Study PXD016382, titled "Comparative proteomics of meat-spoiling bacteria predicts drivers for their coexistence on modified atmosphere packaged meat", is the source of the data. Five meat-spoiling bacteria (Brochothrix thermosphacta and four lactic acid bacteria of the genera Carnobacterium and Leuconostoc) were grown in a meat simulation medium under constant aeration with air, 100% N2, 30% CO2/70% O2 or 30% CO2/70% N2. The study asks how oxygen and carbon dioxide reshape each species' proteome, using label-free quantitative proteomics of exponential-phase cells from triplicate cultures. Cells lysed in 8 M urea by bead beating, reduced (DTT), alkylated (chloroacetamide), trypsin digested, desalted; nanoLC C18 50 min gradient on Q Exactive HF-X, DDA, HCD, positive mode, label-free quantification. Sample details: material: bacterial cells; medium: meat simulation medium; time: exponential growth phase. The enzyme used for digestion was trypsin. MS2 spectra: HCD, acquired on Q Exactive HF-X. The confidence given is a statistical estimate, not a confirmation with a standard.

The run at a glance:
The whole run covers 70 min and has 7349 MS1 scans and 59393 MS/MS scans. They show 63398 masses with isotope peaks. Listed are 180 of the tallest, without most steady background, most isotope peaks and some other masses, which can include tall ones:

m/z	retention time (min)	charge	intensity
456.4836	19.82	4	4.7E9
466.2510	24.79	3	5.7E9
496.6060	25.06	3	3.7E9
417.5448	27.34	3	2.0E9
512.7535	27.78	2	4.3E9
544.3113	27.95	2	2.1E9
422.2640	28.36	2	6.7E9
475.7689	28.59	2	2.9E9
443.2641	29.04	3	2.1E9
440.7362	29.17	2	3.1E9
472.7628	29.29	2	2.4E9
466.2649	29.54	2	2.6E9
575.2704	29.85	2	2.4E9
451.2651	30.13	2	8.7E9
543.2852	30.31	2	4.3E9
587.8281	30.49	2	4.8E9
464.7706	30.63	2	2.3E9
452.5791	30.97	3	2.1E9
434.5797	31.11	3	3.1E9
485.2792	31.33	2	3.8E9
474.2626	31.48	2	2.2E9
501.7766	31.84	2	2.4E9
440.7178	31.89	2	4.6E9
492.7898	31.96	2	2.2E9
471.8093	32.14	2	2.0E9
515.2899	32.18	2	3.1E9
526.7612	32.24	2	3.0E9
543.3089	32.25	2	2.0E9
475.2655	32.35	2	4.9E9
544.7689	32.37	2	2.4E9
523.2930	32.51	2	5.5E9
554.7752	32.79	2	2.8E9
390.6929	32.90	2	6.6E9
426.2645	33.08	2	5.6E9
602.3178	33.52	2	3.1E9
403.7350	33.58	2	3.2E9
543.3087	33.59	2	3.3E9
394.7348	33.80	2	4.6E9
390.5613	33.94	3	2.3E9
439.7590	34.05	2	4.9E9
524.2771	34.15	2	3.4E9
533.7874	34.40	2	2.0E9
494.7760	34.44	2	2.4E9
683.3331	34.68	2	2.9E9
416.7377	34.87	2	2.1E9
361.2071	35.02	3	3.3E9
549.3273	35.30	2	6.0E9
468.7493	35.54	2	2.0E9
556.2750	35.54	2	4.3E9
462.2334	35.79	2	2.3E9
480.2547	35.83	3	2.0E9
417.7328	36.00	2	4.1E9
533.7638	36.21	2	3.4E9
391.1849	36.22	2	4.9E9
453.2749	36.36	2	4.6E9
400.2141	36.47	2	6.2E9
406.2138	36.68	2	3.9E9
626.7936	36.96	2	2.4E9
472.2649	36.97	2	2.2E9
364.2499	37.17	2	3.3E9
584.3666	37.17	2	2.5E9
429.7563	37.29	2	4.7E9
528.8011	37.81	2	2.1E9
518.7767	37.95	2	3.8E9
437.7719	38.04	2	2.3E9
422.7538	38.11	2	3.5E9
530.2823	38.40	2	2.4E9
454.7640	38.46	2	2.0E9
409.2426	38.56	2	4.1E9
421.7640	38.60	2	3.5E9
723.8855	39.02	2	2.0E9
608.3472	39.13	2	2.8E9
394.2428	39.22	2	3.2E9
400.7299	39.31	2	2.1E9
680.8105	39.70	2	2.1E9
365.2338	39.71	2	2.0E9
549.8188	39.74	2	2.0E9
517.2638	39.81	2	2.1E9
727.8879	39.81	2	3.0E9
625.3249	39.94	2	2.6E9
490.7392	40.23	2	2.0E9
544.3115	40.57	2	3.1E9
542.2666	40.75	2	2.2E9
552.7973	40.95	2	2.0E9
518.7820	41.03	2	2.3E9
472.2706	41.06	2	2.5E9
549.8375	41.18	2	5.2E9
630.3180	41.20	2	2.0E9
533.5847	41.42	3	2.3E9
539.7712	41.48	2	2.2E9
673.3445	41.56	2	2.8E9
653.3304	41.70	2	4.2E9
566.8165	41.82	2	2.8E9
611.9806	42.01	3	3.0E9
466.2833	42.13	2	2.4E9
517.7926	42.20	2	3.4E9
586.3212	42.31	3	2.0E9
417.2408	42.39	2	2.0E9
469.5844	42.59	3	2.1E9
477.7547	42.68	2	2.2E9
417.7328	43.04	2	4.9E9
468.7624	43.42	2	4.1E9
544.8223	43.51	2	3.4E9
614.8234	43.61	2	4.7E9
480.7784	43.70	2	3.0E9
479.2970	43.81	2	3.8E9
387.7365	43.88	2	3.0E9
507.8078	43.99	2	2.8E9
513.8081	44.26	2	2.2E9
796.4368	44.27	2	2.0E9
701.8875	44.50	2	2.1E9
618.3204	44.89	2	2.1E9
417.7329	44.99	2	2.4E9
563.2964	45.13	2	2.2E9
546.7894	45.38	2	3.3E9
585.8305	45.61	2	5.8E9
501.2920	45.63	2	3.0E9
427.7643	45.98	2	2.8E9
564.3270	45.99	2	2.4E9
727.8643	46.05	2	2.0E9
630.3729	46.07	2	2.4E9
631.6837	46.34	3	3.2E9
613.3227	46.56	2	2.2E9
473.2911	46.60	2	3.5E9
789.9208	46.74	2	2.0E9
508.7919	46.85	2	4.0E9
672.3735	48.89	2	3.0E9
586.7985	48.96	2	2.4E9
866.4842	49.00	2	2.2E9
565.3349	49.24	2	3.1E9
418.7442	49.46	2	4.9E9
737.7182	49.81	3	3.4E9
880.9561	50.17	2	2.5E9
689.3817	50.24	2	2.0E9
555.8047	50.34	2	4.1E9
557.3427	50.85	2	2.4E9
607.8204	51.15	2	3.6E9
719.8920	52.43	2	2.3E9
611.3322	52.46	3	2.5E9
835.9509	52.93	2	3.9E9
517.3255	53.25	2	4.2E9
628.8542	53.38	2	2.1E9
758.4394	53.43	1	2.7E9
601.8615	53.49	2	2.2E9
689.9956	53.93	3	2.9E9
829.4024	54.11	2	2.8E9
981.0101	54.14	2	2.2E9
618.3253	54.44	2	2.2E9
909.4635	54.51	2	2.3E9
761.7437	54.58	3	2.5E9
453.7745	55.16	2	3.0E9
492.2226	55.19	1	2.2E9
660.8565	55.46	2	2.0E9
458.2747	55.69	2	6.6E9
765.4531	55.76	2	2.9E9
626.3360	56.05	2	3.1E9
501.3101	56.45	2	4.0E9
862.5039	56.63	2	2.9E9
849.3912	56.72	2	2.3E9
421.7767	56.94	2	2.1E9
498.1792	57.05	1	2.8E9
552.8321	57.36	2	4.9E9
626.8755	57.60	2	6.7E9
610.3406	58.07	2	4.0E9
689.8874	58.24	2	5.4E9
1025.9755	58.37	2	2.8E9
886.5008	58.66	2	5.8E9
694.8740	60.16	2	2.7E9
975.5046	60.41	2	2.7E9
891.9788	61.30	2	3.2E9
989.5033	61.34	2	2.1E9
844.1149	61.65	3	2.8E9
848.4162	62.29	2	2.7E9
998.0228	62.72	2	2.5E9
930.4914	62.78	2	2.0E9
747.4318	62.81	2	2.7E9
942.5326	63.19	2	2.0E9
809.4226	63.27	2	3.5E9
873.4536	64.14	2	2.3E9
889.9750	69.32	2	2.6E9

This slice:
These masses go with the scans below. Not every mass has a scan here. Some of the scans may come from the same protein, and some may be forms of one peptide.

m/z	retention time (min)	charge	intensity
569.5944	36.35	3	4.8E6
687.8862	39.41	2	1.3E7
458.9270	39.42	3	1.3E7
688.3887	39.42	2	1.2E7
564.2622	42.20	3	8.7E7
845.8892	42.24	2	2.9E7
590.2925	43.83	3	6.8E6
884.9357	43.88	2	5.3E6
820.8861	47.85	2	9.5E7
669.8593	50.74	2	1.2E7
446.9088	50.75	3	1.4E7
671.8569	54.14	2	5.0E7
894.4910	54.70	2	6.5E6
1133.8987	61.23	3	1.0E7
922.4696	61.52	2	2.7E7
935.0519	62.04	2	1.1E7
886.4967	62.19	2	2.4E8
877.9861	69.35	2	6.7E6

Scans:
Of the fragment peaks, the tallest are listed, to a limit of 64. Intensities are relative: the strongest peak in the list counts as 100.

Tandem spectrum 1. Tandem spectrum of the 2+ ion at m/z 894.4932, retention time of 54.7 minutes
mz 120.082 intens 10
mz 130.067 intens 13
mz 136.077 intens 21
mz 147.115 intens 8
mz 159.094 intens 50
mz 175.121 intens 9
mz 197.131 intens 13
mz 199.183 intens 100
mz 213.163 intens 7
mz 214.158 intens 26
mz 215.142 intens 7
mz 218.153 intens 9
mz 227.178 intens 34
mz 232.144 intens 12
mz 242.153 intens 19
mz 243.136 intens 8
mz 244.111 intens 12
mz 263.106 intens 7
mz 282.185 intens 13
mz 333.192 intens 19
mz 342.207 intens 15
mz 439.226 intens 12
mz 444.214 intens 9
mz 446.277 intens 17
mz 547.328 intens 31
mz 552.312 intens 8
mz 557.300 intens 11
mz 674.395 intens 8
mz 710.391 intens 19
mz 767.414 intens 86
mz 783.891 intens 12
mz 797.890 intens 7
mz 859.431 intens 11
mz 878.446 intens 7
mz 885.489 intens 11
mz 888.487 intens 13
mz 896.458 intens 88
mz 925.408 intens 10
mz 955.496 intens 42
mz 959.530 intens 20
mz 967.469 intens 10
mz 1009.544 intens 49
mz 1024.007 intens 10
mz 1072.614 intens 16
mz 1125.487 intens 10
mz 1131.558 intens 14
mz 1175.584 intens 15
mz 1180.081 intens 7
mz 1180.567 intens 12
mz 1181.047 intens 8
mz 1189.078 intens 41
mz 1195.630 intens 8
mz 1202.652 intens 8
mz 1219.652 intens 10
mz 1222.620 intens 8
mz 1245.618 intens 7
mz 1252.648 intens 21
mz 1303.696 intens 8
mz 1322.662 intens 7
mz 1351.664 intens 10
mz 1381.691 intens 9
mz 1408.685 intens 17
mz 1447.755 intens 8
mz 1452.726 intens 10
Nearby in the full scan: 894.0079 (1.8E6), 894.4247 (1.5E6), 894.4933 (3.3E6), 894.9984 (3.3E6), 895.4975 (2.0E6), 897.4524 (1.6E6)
Proposed peptide: QIVDLM(+15.99)LADVNQTLAK (90%)
Protein: ATP-dependent protease ATP-binding subunit clpL (C122C_1556, A0ABM9V7L8)
Matched peaks: {"y1": 147.12, "a2": 214.16, "y2": 218.15, "b2": 242.15, "b4-17": 439.23, "b5-17": 552.31, "y6": 674.40, "p-18^2+": 885.49, "y8": 888.49, "y9": 959.53, "y10": 1072.61, "y11": 1219.65, "y13": 1447.76}

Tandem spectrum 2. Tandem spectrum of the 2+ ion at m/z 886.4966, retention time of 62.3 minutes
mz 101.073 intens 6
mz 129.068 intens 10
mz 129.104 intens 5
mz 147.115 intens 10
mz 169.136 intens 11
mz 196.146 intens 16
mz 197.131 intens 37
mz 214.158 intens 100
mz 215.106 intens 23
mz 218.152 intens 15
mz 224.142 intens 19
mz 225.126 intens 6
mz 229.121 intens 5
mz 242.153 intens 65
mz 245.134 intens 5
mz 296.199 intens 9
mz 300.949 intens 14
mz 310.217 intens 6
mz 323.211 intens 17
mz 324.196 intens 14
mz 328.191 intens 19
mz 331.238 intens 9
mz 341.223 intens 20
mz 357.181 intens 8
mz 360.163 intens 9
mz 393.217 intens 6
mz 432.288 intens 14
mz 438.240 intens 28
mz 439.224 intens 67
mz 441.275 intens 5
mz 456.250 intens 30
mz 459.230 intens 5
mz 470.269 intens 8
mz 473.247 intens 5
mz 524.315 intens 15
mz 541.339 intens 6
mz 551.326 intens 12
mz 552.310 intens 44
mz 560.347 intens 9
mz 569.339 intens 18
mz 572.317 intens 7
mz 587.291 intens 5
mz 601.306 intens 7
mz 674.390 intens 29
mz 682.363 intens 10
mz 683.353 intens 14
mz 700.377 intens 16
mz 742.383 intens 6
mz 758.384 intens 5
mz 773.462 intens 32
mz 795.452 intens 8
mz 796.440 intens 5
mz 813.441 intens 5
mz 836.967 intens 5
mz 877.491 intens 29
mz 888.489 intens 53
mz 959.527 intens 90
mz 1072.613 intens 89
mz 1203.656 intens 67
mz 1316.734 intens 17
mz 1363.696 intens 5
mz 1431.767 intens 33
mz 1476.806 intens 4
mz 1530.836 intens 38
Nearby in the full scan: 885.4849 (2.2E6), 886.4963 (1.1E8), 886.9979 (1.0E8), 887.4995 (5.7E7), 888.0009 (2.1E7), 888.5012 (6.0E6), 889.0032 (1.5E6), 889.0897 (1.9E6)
Relative to scan 1, this peptide measures about 15.99 Da lighter. The peaks in common include scan 1's b2, y1, y2, y6, y8, y9 and y10. Moved by the same mass: that scan's y11 to 1203.66, y13 to 1431.77.
Proposed peptide: QIVDLMLADVNQTLAK (99%)
Protein: ATP-dependent protease ATP-binding subunit clpL (C122C_1556, A0ABM9V7L8)
Matched peaks: {"a1": 101.07, "y1-18": 129.10, "y1": 147.12, "a2": 214.16, "internal VD": 215.11, "y2": 218.15, "b2-18": 224.14, "b2-17": 225.13, "internal DL": 229.12, "b2": 242.15, "internal LM": 245.13, "b3-18": 323.21, "b3-17": 324.20, "internal IVD": 328.19, "y3": 331.24, "b3": 341.22, "internal DLM": 360.16, "y4": 432.29, "b4-18": 438.24, "b4-17": 439.22, "internal IVDL": 441.28, "b4": 456.25, "internal VDLM": 459.23, "internal DLML": 473.25, "a5": 541.34, "b5-18": 551.33, "b5-17": 552.31, "y5": 560.35, "b5": 569.34, "y6": 674.39, "b6-18": 682.36, "b6-17": 683.35, "b6": 700.38, "y7": 773.46, "b7-18": 795.45, "b7-17": 796.44, "p-18^2+": 877.49, "y8": 888.49, "y9": 959.53, "y10": 1072.61, "y11": 1203.66, "y12": 1316.73, "y13": 1431.77, "y14": 1530.84}

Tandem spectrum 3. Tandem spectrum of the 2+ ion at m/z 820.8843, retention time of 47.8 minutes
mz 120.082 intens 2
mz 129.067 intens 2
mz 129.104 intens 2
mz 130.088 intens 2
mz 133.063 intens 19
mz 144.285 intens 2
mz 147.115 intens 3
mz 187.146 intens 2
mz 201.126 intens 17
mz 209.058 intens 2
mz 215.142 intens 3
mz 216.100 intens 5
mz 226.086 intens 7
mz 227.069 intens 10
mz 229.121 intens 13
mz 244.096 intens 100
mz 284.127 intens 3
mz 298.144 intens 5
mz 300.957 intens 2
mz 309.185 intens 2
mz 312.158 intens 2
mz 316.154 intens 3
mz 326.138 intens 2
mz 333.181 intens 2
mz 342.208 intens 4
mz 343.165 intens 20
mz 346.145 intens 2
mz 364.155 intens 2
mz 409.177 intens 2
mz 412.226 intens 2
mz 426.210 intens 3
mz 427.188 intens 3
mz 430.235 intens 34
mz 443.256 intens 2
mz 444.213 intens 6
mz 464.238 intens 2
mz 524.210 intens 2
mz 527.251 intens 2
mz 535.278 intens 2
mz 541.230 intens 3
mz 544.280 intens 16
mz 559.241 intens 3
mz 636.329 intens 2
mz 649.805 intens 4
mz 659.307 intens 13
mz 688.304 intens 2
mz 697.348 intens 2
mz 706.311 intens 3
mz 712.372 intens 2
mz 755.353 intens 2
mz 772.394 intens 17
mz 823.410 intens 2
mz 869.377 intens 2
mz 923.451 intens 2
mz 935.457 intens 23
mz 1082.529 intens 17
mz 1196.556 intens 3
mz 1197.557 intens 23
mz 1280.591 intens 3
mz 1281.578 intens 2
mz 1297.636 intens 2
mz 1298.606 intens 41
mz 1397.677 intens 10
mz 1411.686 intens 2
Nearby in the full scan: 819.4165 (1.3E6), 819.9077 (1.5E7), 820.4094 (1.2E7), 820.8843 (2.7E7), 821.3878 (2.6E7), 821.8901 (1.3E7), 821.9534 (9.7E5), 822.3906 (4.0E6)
Proposed peptide: DQVTDFYLDNPGEK (99%)
Protein: ATP-dependent protease ATP-binding subunit clpL (C122C_1556, A0ABM9V7L8)
Matched peaks: {"imm F": 120.08, "y1-18": 129.10, "y1-17": 130.09, "y1": 147.12, "internal VT": 201.13, "a2": 216.10, "b2-18": 226.09, "b2-17": 227.07, "b2": 244.10, "internal PGE": 284.13, "y3-17": 316.15, "b3-17": 326.14, "y3": 333.18, "b3": 343.17, "internal TDF-18": 346.15, "internal TDF": 364.16, "y4-18": 412.23, "b4-17": 427.19, "y4": 430.24, "b4": 444.21, "y5-17": 527.25, "b5-18": 541.23, "y5": 544.28, "b5": 559.24, "y11^2+": 649.81, "y6": 659.31, "b6-18": 688.30, "b6": 706.31, "y7": 772.39, "b7": 869.38, "y8": 935.46, "y9": 1082.53, "y10": 1197.56, "y11-18": 1280.59, "y11-17": 1281.58, "y11": 1298.61, "y12": 1397.68}
Apparently also in the isolation window: DILTNGTTWTASTEK (2+, m/z 819.42): b2 229.12, b3 342.21, b4 443.26, y4 464.24, y5 535.28, y6 636.33

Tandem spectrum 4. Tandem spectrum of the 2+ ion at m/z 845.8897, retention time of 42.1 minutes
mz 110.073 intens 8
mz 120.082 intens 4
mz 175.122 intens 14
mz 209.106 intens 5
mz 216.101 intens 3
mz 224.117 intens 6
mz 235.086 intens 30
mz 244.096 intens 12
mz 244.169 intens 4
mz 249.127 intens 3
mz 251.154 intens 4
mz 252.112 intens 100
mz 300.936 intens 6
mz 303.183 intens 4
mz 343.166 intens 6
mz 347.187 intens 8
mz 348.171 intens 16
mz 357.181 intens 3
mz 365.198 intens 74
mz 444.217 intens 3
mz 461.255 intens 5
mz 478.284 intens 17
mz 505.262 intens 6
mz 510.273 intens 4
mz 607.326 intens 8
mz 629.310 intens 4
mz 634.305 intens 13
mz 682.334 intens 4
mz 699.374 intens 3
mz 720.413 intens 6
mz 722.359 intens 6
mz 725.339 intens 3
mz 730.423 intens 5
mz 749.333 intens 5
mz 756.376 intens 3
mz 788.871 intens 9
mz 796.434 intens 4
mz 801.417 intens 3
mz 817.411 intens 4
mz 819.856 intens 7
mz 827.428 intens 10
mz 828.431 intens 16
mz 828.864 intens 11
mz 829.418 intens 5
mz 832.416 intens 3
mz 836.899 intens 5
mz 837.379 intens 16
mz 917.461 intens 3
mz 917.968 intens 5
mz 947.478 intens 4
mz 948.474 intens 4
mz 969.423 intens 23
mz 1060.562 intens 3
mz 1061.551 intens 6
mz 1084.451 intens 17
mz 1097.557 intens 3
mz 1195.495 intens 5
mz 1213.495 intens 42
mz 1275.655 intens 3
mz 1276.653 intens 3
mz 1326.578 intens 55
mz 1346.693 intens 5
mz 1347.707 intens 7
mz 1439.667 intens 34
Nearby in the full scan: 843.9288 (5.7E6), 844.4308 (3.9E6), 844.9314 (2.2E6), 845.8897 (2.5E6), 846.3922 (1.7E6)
Proposed peptide: NHLIEDGYDEAMGAR (99%)
Protein: ATP-dependent protease ATP-binding subunit clpL (C122C_1556, A0ABM9V7L8)
Matched peaks: {"imm H": 110.07, "y1": 175.12, "a2": 224.12, "b2-17": 235.09, "internal HL": 251.15, "b2": 252.11, "y3": 303.18, "b3-18": 347.19, "b3-17": 348.17, "b3": 365.20, "b4-17": 461.26, "b4": 478.28, "y5": 505.26, "b5": 607.33, "y6": 634.31, "b6": 722.36, "y7": 749.33, "y14^2+": 788.87, "p-17^2+": 837.38, "y9": 969.42, "y10": 1084.45, "y11": 1213.50, "y12": 1326.58, "y13": 1439.67}

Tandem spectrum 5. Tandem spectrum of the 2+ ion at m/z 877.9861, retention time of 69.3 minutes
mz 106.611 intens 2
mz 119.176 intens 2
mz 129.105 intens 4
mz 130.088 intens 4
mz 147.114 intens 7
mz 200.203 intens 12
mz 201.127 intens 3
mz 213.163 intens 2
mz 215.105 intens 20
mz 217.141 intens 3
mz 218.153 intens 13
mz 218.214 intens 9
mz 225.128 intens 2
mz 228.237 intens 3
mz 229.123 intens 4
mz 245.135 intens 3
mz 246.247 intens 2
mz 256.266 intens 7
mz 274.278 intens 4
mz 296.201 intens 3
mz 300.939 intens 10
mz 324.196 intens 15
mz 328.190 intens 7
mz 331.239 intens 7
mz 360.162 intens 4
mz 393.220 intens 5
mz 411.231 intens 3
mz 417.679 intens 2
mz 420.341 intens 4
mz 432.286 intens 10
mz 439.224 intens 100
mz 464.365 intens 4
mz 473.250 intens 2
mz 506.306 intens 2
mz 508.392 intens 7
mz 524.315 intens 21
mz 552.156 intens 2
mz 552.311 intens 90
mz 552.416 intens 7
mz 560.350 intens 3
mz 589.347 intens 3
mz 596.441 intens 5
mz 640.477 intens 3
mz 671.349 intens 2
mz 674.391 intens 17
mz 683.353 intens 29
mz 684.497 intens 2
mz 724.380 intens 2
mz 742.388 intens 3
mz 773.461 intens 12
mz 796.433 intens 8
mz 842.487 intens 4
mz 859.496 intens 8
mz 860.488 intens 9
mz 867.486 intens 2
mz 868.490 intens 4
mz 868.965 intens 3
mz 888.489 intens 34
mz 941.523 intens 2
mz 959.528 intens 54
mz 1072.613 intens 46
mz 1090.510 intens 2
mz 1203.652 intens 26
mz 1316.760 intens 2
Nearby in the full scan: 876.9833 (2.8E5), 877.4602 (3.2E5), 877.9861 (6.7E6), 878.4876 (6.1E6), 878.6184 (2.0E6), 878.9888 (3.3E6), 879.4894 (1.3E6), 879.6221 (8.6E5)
Against scan 2, this peptide measures about 17.02 Da lighter. The peaks in common include that scan's y4, y5, y6, y7, y8, y9, y10 and y11. Shifted by that mass: that scan's b2 to 225.13, b3 to 324.20, b4 to 439.22, b5 to 552.31, b6 to 683.35.
Proposed peptide: (-17.03)-QIVDLMLADVNQTLAK (99%)
Protein: ATP-dependent protease ATP-binding subunit clpL (C122C_1556, A0ABM9V7L8)
Matched peaks: {"y1-18": 129.11, "y1-17": 130.09, "y1": 147.11, "y2-17": 201.13, "internal IV": 213.16, "internal VD": 215.11, "internal LM-28": 217.14, "y2": 218.15, "b2": 225.13, "internal DL": 229.12, "internal LM": 245.14, "a3": 296.20, "b3": 324.20, "internal IVD": 328.19, "y3": 331.24, "internal DLM": 360.16, "a4": 411.23, "y4": 432.29, "b4": 439.22, "internal DLML": 473.25, "a5": 524.32, "b5": 552.31, "y5": 560.35, "y6": 674.39, "b6": 683.35, "y7": 773.46, "b7": 796.43, "y8": 888.49, "y9-18": 941.52, "y9": 959.53, "y10": 1072.61, "y11": 1203.65}

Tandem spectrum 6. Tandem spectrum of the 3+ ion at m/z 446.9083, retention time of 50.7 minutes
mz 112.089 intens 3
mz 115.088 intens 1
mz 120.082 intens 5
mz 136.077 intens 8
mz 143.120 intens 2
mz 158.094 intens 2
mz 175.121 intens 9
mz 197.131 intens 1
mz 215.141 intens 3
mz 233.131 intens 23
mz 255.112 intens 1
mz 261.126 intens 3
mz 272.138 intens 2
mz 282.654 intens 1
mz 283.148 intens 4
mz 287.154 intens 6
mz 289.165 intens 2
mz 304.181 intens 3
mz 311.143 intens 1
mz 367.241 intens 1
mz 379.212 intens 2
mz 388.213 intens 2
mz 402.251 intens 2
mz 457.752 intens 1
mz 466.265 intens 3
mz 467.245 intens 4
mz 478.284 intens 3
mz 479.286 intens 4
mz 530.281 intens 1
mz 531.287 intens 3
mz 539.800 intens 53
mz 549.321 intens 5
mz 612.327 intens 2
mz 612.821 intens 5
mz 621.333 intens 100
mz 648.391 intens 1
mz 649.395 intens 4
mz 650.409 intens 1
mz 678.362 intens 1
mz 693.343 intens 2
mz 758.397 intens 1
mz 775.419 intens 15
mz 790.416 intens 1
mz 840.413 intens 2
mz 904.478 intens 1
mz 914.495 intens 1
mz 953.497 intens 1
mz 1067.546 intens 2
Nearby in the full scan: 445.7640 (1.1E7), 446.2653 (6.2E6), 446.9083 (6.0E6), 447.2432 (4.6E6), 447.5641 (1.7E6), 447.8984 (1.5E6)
Proposed peptide: PYFRPEFLNR (99%)
Protein: ATP-dependent protease ATP-binding subunit clpL (C122C_1556, A0ABM9V7L8)
Matched peaks: {"imm R-17": 112.09, "imm F": 120.08, "imm Y": 136.08, "y1-17": 158.09, "y1": 175.12, "a2": 233.13, "b2": 261.13, "y2-17": 272.14, "b4^2+": 282.65, "internal YF-28": 283.15, "y2": 289.17, "internal FR": 304.18, "internal YF": 311.14, "y6-18^2+": 379.21, "y6^2+": 388.21, "y3": 402.25, "y7-17^2+": 457.75, "y7^2+": 466.27, "internal YFR": 467.25, "internal FRPE": 530.28, "y8-17^2+": 531.29, "y8^2+": 539.80, "y4": 549.32, "y9-18^2+": 612.33, "y9-17^2+": 612.82, "y9^2+": 621.33, "y5": 678.36, "y6-17": 758.40, "y6": 775.42, "y7-17": 914.50}

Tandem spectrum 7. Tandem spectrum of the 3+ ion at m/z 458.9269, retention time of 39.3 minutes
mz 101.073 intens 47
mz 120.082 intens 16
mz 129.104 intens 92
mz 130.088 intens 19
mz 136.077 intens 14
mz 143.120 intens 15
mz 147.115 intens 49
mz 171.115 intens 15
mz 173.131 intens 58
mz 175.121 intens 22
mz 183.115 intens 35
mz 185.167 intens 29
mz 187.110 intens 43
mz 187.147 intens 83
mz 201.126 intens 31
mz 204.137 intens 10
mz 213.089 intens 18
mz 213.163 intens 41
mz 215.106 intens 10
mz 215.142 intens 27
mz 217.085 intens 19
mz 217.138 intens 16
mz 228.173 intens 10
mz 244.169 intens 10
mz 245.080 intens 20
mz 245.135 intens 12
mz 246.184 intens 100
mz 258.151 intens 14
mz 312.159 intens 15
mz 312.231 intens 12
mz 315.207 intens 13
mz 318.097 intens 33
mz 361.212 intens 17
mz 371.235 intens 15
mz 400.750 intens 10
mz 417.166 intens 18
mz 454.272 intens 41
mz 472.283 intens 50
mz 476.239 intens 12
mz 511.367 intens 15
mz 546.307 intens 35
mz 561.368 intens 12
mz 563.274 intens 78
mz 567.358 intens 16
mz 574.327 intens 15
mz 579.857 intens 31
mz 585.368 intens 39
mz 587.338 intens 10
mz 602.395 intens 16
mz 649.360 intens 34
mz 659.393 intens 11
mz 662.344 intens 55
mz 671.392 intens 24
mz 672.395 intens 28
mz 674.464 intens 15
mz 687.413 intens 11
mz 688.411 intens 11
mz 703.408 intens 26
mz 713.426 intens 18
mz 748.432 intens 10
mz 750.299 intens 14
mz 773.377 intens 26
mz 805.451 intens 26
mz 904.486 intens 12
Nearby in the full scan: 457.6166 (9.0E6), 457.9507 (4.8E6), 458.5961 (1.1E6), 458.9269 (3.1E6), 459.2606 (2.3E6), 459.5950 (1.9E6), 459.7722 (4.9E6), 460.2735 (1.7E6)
Proposed peptide: KELTLQVSDDVK (99%)
Protein: ATP-dependent protease ATP-binding subunit clpL (C122C_1556, A0ABM9V7L8)
Matched peaks: {"imm Q": 101.07, "y1-18": 129.10, "y1-17": 130.09, "y1": 147.12, "y2-18": 228.17, "y2": 246.18, "b2": 258.15, "internal SDD": 318.10, "y3": 361.21, "b3": 371.24, "internal VSDD": 417.17, "b4-18": 454.27, "b4": 472.28, "y4": 476.24, "y5": 563.27, "b5-18": 567.36, "b5": 585.37, "y6": 662.34, "b6": 713.43, "y7-17": 773.38}

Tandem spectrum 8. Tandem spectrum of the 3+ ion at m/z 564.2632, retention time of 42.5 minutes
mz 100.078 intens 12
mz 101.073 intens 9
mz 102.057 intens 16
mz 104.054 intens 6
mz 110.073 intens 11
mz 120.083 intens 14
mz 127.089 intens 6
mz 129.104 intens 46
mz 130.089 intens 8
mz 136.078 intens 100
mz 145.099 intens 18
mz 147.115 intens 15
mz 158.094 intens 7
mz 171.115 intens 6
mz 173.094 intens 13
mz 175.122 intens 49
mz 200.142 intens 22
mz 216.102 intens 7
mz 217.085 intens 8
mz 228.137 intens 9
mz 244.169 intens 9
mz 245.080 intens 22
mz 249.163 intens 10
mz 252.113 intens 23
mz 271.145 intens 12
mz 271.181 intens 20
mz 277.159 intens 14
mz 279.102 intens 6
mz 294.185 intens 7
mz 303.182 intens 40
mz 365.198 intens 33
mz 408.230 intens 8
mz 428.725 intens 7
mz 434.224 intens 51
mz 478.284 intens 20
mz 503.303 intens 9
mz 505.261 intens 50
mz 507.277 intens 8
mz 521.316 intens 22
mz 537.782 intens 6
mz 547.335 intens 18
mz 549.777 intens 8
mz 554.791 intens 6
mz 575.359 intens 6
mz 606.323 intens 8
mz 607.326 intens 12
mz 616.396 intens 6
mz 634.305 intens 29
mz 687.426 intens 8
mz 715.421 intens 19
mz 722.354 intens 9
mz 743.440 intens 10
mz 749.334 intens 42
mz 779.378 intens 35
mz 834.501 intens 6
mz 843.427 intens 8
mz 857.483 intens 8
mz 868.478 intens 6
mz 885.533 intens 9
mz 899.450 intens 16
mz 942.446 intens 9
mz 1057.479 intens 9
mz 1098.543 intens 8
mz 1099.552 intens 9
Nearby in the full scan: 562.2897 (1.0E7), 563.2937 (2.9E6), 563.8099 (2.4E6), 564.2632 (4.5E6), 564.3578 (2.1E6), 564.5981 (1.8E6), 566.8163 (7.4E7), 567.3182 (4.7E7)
Same neutral mass as scan 4, in a different charge state and at about the same time. Shared peaks include that scan's b4, b5, b6, y1, y3, y5, y6 and y7.
Proposed peptide: NHLIEDGYDEAMGAR (99%)
Protein: ATP-dependent protease ATP-binding subunit clpL (C122C_1556, A0ABM9V7L8)
Matched peaks: {"imm E": 102.06, "imm M": 104.05, "imm H": 110.07, "imm Y": 136.08, "y1-17": 158.09, "y1": 175.12, "internal ED-28": 217.09, "internal ED": 245.08, "b2": 252.11, "internal YD": 279.10, "y3": 303.18, "b3": 365.20, "y4": 434.22, "b4": 478.28, "y5": 505.26, "b5": 607.33, "y6": 634.31, "b6": 722.35, "y7": 749.33, "b7": 779.38, "b8": 942.45, "b9": 1057.48}

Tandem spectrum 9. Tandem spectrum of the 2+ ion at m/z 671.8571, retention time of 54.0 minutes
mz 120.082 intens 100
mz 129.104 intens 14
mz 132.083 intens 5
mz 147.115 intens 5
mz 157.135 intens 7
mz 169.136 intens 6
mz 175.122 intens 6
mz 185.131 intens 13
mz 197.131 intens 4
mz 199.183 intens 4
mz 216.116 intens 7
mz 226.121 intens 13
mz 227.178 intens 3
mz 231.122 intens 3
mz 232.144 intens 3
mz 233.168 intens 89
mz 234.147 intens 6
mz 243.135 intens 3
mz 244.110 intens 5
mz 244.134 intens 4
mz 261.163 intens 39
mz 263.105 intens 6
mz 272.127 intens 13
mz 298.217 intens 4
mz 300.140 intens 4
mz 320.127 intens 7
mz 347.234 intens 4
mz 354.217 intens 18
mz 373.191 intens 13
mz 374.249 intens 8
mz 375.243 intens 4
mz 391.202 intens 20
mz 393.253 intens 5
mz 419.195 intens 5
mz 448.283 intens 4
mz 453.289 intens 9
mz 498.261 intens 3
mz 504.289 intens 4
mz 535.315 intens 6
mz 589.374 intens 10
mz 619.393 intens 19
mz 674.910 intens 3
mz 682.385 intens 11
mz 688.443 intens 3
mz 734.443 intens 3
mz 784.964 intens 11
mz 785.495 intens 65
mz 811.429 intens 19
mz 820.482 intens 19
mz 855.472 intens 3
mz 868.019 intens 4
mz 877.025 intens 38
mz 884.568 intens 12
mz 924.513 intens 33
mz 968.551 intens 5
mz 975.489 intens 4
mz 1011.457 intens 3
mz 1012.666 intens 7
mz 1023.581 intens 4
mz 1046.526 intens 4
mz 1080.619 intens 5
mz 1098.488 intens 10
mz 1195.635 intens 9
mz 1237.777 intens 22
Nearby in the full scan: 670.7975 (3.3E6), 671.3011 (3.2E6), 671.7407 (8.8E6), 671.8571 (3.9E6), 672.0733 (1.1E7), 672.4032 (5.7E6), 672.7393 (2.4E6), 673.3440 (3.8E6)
Proposed peptide: FN(+0.98)GVIEFSTLSK (99%)
Protein: ATP-dependent protease ATP-binding subunit clpL (C122C_1556, A0ABM9V7L8)
Matched peaks: {"imm F": 120.08, "y1-18": 129.10, "y1": 147.12, "y2": 234.15, "b2": 263.11, "internal N(+0.98)GV": 272.13, "b3": 320.13, "y3": 347.23, "a4": 391.20, "b4": 419.20, "y4": 448.28, "y5": 535.32, "y6": 682.39, "y7": 811.43, "y8": 924.51, "y9": 1023.58, "y11": 1195.64}

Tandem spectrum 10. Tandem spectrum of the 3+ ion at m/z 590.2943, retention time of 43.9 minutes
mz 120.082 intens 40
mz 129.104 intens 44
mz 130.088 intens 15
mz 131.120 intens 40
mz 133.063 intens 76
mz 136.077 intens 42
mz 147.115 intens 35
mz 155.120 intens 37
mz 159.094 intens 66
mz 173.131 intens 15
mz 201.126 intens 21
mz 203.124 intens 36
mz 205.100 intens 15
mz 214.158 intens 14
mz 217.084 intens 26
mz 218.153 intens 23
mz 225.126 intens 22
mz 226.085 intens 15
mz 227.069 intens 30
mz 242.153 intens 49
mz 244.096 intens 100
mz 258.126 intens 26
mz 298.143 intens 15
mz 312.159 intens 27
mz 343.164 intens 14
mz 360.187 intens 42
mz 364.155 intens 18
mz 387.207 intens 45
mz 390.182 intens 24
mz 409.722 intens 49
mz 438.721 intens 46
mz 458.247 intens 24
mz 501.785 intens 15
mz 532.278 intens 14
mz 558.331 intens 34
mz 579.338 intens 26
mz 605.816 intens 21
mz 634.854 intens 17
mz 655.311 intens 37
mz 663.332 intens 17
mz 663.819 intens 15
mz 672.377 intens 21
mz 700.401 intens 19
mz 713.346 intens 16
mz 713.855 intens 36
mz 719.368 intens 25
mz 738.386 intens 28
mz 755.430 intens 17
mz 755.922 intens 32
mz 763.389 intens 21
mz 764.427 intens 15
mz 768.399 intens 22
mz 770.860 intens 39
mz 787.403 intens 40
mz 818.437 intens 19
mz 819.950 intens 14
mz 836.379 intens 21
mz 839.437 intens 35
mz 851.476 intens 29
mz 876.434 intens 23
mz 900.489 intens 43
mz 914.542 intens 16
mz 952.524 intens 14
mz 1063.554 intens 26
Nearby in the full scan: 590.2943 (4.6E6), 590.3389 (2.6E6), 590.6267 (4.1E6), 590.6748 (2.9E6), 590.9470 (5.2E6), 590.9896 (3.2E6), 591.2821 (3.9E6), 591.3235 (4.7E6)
Relative to scan 3, this peptide measures about 128.11 Da heavier. The peaks in common include that scan's b2, b3 and y1. Shifted by that mass: scan 3's y4 to 558.33 (y5 here), y5 to 672.38 (y6 here), y6 to 787.40 (y7 here), y7 to 900.49 (y8 here), y8 to 1063.55 (y9 here).
Proposed peptide: DQVTDFYLDNPGEKK (99%)
Protein: ATP-dependent protease ATP-binding subunit clpL (C122C_1556, A0ABM9V7L8)
Matched peaks: {"imm F": 120.08, "y1-18": 129.10, "y1-17": 130.09, "imm Y": 136.08, "y1": 147.12, "b2-18": 226.09, "b2-17": 227.07, "b2": 244.10, "b3": 343.16, "internal TDF": 364.16, "y9^2+": 532.28, "y5": 558.33, "y10^2+": 605.82, "y11^2+": 663.33, "y6": 672.38, "y12^2+": 713.86, "y13^2+": 763.39, "y7": 787.40, "y8": 900.49, "y9": 1063.55}
Apparently also in the isolation window: HRPDVNVLAITYSER (3+, m/z 590.66): y5 655.31, b6 719.37, y6 768.40, b7 818.44, y7 839.44, y8 952.52

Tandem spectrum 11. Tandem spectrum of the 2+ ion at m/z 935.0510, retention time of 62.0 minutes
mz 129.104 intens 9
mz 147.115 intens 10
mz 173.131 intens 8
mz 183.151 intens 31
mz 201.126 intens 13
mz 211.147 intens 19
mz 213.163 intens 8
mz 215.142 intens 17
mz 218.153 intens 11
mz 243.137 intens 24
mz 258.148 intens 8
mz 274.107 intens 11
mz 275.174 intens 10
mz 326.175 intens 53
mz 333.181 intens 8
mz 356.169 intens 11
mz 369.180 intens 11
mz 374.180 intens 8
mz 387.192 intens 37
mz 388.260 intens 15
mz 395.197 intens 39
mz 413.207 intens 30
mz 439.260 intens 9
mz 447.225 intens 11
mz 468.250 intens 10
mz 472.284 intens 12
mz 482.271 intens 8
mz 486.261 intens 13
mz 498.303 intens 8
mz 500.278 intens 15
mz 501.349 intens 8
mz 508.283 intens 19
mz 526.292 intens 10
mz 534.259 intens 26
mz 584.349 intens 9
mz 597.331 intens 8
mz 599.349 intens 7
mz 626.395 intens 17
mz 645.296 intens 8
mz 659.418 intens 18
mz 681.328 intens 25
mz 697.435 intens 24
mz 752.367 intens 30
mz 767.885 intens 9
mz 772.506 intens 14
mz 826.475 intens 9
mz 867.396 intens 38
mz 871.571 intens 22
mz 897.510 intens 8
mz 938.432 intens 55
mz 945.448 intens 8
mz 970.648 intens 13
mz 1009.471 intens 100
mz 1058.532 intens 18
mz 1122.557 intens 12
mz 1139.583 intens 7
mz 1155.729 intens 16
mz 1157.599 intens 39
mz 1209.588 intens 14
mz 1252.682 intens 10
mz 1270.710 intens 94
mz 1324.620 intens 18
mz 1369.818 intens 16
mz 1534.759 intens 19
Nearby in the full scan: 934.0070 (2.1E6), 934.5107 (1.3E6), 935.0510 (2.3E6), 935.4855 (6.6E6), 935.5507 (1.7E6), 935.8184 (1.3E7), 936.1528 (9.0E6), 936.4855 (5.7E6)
Proposed peptide: LSADLVDGQVVISAIIQK (99%)
Protein: ATP-dependent protease ATP-binding subunit clpL (C122C_1556, A0ABM9V7L8)
Matched peaks: {"y1-18": 129.10, "y1": 147.12, "a2": 173.13, "b2": 201.13, "y2-17": 258.15, "internal SAD": 274.11, "y2": 275.17, "b4-18": 369.18, "b4": 387.19, "y3": 388.26, "a5": 472.28, "b5-18": 482.27, "b5": 500.28, "y4": 501.35, "b6": 599.35, "y6": 659.42, "y7": 772.51, "y16-17^2+": 826.48, "y8": 871.57, "y9": 970.65, "y11": 1155.73, "y13": 1369.82}
Apparently also in the isolation window: ELMAEAGDKLVLPIDSIAADAFSNDAK (3+, m/z 935.48): y2 218.15, b2 243.14, y3 333.18, b3 374.18, y4 447.23, y5 534.26, b6 645.30, y6 681.33, y7 752.37, y8 867.40, y9 938.43, b9 945.45, y10 1009.47, b10 1058.53, y11 1122.56, b11 1157.60, y12 1209.59, y13 1324.62, y15 1534.76

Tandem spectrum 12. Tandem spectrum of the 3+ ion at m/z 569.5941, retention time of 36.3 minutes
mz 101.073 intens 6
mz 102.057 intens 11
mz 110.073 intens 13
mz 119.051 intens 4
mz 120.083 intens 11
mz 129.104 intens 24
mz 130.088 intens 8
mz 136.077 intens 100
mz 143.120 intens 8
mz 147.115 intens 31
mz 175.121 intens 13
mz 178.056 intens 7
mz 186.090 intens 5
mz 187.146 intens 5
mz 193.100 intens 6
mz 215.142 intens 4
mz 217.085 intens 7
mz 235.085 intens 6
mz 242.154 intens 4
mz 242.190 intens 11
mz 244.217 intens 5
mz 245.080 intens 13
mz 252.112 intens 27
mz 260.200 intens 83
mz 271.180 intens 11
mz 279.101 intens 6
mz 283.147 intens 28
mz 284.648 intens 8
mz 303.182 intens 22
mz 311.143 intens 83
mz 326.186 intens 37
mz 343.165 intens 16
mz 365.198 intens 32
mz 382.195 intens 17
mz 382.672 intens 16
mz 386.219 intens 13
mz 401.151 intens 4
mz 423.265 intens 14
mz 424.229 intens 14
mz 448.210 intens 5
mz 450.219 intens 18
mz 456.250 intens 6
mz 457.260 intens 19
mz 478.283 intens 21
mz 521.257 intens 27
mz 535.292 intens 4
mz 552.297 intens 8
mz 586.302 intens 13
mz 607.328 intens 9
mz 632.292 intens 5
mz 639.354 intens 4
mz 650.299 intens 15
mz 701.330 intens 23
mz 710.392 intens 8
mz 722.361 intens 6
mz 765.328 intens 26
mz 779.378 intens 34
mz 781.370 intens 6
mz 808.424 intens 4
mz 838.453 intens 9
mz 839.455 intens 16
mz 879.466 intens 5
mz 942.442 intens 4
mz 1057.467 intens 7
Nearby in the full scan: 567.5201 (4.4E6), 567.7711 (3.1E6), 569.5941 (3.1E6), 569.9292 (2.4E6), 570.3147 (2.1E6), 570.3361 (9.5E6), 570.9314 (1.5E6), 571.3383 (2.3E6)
Compared with scan 8, the neutral mass is about 15.99 Da heavier. Shared peaks include scan 8's b4, b5, b6, b7, b8, b9, y1 and y3. Shifted by that mass: that scan's y4 to 450.22, y5 to 521.26, y6 to 650.30, y7 to 765.33.
Proposed peptide: NHLIEDGYDEAM(+15.99)GAR (99%)
Protein: ATP-dependent protease ATP-binding subunit clpL (C122C_1556, A0ABM9V7L8)
Matched peaks: {"imm E": 102.06, "imm H": 110.07, "imm Y": 136.08, "y1": 175.12, "b2-17": 235.09, "b2": 252.11, "y3": 303.18, "b3": 365.20, "y4-64": 386.22, "y4": 450.22, "y5-64": 457.26, "b4": 478.28, "y5": 521.26, "y6-64": 586.30, "b5": 607.33, "y6-18": 632.29, "y6": 650.30, "y7-64": 701.33, "b6": 722.36, "y7": 765.33, "b7": 779.38, "b8": 942.44, "b9": 1057.47}

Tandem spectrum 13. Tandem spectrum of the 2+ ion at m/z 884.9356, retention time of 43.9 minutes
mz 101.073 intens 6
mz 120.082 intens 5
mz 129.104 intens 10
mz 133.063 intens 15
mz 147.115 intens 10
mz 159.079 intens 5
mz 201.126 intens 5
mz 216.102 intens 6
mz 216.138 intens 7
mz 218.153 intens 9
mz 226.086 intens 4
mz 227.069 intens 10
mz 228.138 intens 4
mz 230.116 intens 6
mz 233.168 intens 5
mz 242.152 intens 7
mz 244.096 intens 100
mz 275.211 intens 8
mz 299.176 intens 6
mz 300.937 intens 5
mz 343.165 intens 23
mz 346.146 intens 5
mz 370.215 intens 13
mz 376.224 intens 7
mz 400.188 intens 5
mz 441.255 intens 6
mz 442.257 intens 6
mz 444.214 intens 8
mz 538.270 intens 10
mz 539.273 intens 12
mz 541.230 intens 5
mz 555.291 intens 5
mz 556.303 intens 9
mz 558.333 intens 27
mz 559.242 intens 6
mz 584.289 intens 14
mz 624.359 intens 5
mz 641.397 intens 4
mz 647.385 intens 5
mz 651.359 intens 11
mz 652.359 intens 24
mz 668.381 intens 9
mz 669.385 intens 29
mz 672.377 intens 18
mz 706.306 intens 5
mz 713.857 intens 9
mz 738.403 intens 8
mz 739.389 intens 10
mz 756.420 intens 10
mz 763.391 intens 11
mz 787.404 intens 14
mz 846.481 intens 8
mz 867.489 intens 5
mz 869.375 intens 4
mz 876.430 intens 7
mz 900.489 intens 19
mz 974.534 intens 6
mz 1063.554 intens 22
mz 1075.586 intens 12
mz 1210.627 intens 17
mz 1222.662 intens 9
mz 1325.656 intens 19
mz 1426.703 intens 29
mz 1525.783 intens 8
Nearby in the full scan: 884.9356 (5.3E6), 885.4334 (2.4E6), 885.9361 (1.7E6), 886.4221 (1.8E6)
Same neutral mass as scan 10, in a different charge state and at about the same time. The peaks in common include that scan's y1, y5, y6, y7, y8, y9, y12^2+ and y13^2+.
Proposed peptide: DQVTDFYLDNPGEKK (99%)
Protein: ATP-dependent protease ATP-binding subunit clpL (C122C_1556, A0ABM9V7L8)
Matched peaks: {"imm Q": 101.07, "imm F": 120.08, "y1-18": 129.10, "y1": 147.12, "internal VT": 201.13, "a2": 216.10, "b2-18": 226.09, "b2-17": 227.07, "internal QV": 228.14, "b2": 244.10, "y2": 275.21, "b3": 343.17, "b4": 444.21, "b5-18": 541.23, "y5": 558.33, "b5": 559.24, "y6": 672.38, "b6": 706.31, "y12^2+": 713.86, "y13^2+": 763.39, "y7": 787.40, "b7": 869.38, "y8": 900.49, "y9": 1063.55, "y10": 1210.63, "y11": 1325.66, "y12": 1426.70, "y13": 1525.78}

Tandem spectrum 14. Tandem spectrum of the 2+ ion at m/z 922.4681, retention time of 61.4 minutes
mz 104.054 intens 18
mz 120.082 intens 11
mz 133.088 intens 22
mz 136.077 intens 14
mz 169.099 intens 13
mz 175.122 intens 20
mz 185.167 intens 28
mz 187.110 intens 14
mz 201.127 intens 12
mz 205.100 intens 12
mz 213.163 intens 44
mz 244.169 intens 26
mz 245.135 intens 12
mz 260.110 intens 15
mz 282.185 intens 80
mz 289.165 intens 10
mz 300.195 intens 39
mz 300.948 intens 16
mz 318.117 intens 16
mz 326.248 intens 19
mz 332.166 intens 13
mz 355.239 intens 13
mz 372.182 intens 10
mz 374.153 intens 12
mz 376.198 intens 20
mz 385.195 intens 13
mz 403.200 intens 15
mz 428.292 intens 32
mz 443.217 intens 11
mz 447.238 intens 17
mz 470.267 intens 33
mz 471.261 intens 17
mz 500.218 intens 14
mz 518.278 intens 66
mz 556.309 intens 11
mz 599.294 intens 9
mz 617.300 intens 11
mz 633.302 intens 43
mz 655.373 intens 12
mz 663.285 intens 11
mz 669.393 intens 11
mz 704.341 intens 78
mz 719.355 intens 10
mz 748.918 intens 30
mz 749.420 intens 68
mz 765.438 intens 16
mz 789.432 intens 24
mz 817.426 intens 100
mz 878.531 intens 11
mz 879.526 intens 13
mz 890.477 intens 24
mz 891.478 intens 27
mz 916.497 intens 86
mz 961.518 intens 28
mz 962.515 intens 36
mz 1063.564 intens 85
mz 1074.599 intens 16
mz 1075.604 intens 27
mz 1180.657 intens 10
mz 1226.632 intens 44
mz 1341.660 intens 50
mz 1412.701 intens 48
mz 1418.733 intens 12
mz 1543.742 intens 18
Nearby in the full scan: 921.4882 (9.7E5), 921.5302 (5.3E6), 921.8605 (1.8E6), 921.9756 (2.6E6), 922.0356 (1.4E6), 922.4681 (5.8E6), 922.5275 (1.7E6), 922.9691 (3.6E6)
Proposed peptide: no peptide assigned

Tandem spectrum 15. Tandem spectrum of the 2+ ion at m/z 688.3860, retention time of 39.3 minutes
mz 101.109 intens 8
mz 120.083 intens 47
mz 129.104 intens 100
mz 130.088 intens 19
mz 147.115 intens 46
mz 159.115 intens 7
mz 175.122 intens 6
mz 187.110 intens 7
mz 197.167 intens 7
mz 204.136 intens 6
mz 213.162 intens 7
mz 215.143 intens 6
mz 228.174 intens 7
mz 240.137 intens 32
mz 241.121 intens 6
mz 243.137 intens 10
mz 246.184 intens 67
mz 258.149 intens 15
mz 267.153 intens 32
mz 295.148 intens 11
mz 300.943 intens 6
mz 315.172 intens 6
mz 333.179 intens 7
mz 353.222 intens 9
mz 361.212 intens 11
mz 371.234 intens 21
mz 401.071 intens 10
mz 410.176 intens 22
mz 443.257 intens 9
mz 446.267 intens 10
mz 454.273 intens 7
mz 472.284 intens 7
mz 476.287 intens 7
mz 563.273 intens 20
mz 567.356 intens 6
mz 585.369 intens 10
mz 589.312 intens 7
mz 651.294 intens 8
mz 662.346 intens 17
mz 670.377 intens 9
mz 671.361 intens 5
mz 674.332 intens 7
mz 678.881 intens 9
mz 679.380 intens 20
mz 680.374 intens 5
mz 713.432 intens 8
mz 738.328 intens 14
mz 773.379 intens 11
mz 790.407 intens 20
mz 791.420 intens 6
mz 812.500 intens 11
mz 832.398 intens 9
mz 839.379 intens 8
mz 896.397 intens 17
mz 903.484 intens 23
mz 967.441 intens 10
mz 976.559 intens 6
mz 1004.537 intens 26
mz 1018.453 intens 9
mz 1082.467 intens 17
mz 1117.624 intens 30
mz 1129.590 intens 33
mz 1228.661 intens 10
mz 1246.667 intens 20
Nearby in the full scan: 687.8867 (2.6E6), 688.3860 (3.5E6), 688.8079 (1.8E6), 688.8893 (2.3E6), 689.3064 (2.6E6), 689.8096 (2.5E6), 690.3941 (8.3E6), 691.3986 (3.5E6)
Proposed peptide: KELTLQVSDDVK via the M+1 peak (99%)
Protein: ATP-dependent protease ATP-binding subunit clpL (C122C_1556, A0ABM9V7L8)
Matched peaks: {"a1": 101.11, "y1-18": 129.10, "y1-17": 130.09, "y1": 147.12, "internal VS-28": 159.12, "internal VS": 187.11, "internal LT": 215.14, "y2-18": 228.17, "b2-18": 240.14, "b2-17": 241.12, "internal EL": 243.14, "y2": 246.18, "b2": 258.15, "internal QVS": 315.17, "b3-18": 353.22, "y3": 361.21, "b3": 371.23, "b4-18": 454.27, "b4": 472.28, "y5": 563.27, "b5-18": 567.36, "b5": 585.37, "y6": 662.35, "p-18^2+": 678.88, "p-17^2+": 679.38, "b6": 713.43, "y7-17": 773.38, "y7": 790.41, "b7": 812.50, "y8": 903.48, "y9": 1004.54, "y10": 1117.62, "b10": 1129.59, "b11": 1228.66, "y11": 1246.67}

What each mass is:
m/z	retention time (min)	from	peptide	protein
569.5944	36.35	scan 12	NHLIEDGYDEAM(+15.99)GAR	ATP-dependent protease ATP-binding subunit clpL (A0ABM9V7L8)
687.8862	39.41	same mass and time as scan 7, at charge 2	KELTLQVSDDVK	ATP-dependent protease ATP-binding subunit clpL (A0ABM9V7L8)
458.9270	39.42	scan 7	KELTLQVSDDVK	ATP-dependent protease ATP-binding subunit clpL (A0ABM9V7L8)
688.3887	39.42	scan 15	KELTLQVSDDVK via the M+1 peak	ATP-dependent protease ATP-binding subunit clpL (A0ABM9V7L8)
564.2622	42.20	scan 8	NHLIEDGYDEAMGAR	ATP-dependent protease ATP-binding subunit clpL (A0ABM9V7L8)
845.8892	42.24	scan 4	NHLIEDGYDEAMGAR	ATP-dependent protease ATP-binding subunit clpL (A0ABM9V7L8)
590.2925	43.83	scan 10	DQVTDFYLDNPGEKK	ATP-dependent protease ATP-binding subunit clpL (A0ABM9V7L8)
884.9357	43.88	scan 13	DQVTDFYLDNPGEKK	ATP-dependent protease ATP-binding subunit clpL (A0ABM9V7L8)
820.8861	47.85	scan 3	DQVTDFYLDNPGEK	ATP-dependent protease ATP-binding subunit clpL (A0ABM9V7L8)
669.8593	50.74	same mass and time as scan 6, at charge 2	PYFRPEFLNR	ATP-dependent protease ATP-binding subunit clpL (A0ABM9V7L8)
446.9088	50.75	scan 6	PYFRPEFLNR	ATP-dependent protease ATP-binding subunit clpL (A0ABM9V7L8)
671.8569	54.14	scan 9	FN(+0.98)GVIEFSTLSK	ATP-dependent protease ATP-binding subunit clpL (A0ABM9V7L8)
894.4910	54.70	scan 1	QIVDLM(+15.99)LADVNQTLAK	ATP-dependent protease ATP-binding subunit clpL (A0ABM9V7L8)
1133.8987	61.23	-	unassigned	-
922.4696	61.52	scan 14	unassigned	-
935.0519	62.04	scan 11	LSADLVDGQVVISAIIQK	ATP-dependent protease ATP-binding subunit clpL (A0ABM9V7L8)
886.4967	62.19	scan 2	QIVDLMLADVNQTLAK	ATP-dependent protease ATP-binding subunit clpL (A0ABM9V7L8)
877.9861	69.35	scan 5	(-17.03)-QIVDLMLADVNQTLAK	ATP-dependent protease ATP-binding subunit clpL (A0ABM9V7L8)

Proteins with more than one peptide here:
- Scans 1, 2, 3, 4, 5, 6, 7, 8, 9, 10, 11, 12, 13 and 15: 8 peptides of ATP-dependent protease ATP-binding subunit clpL (C122C_1556, A0ABM9V7L8). These scans cover residues 595-616, 621-663 and 675-707 of its 707 residues.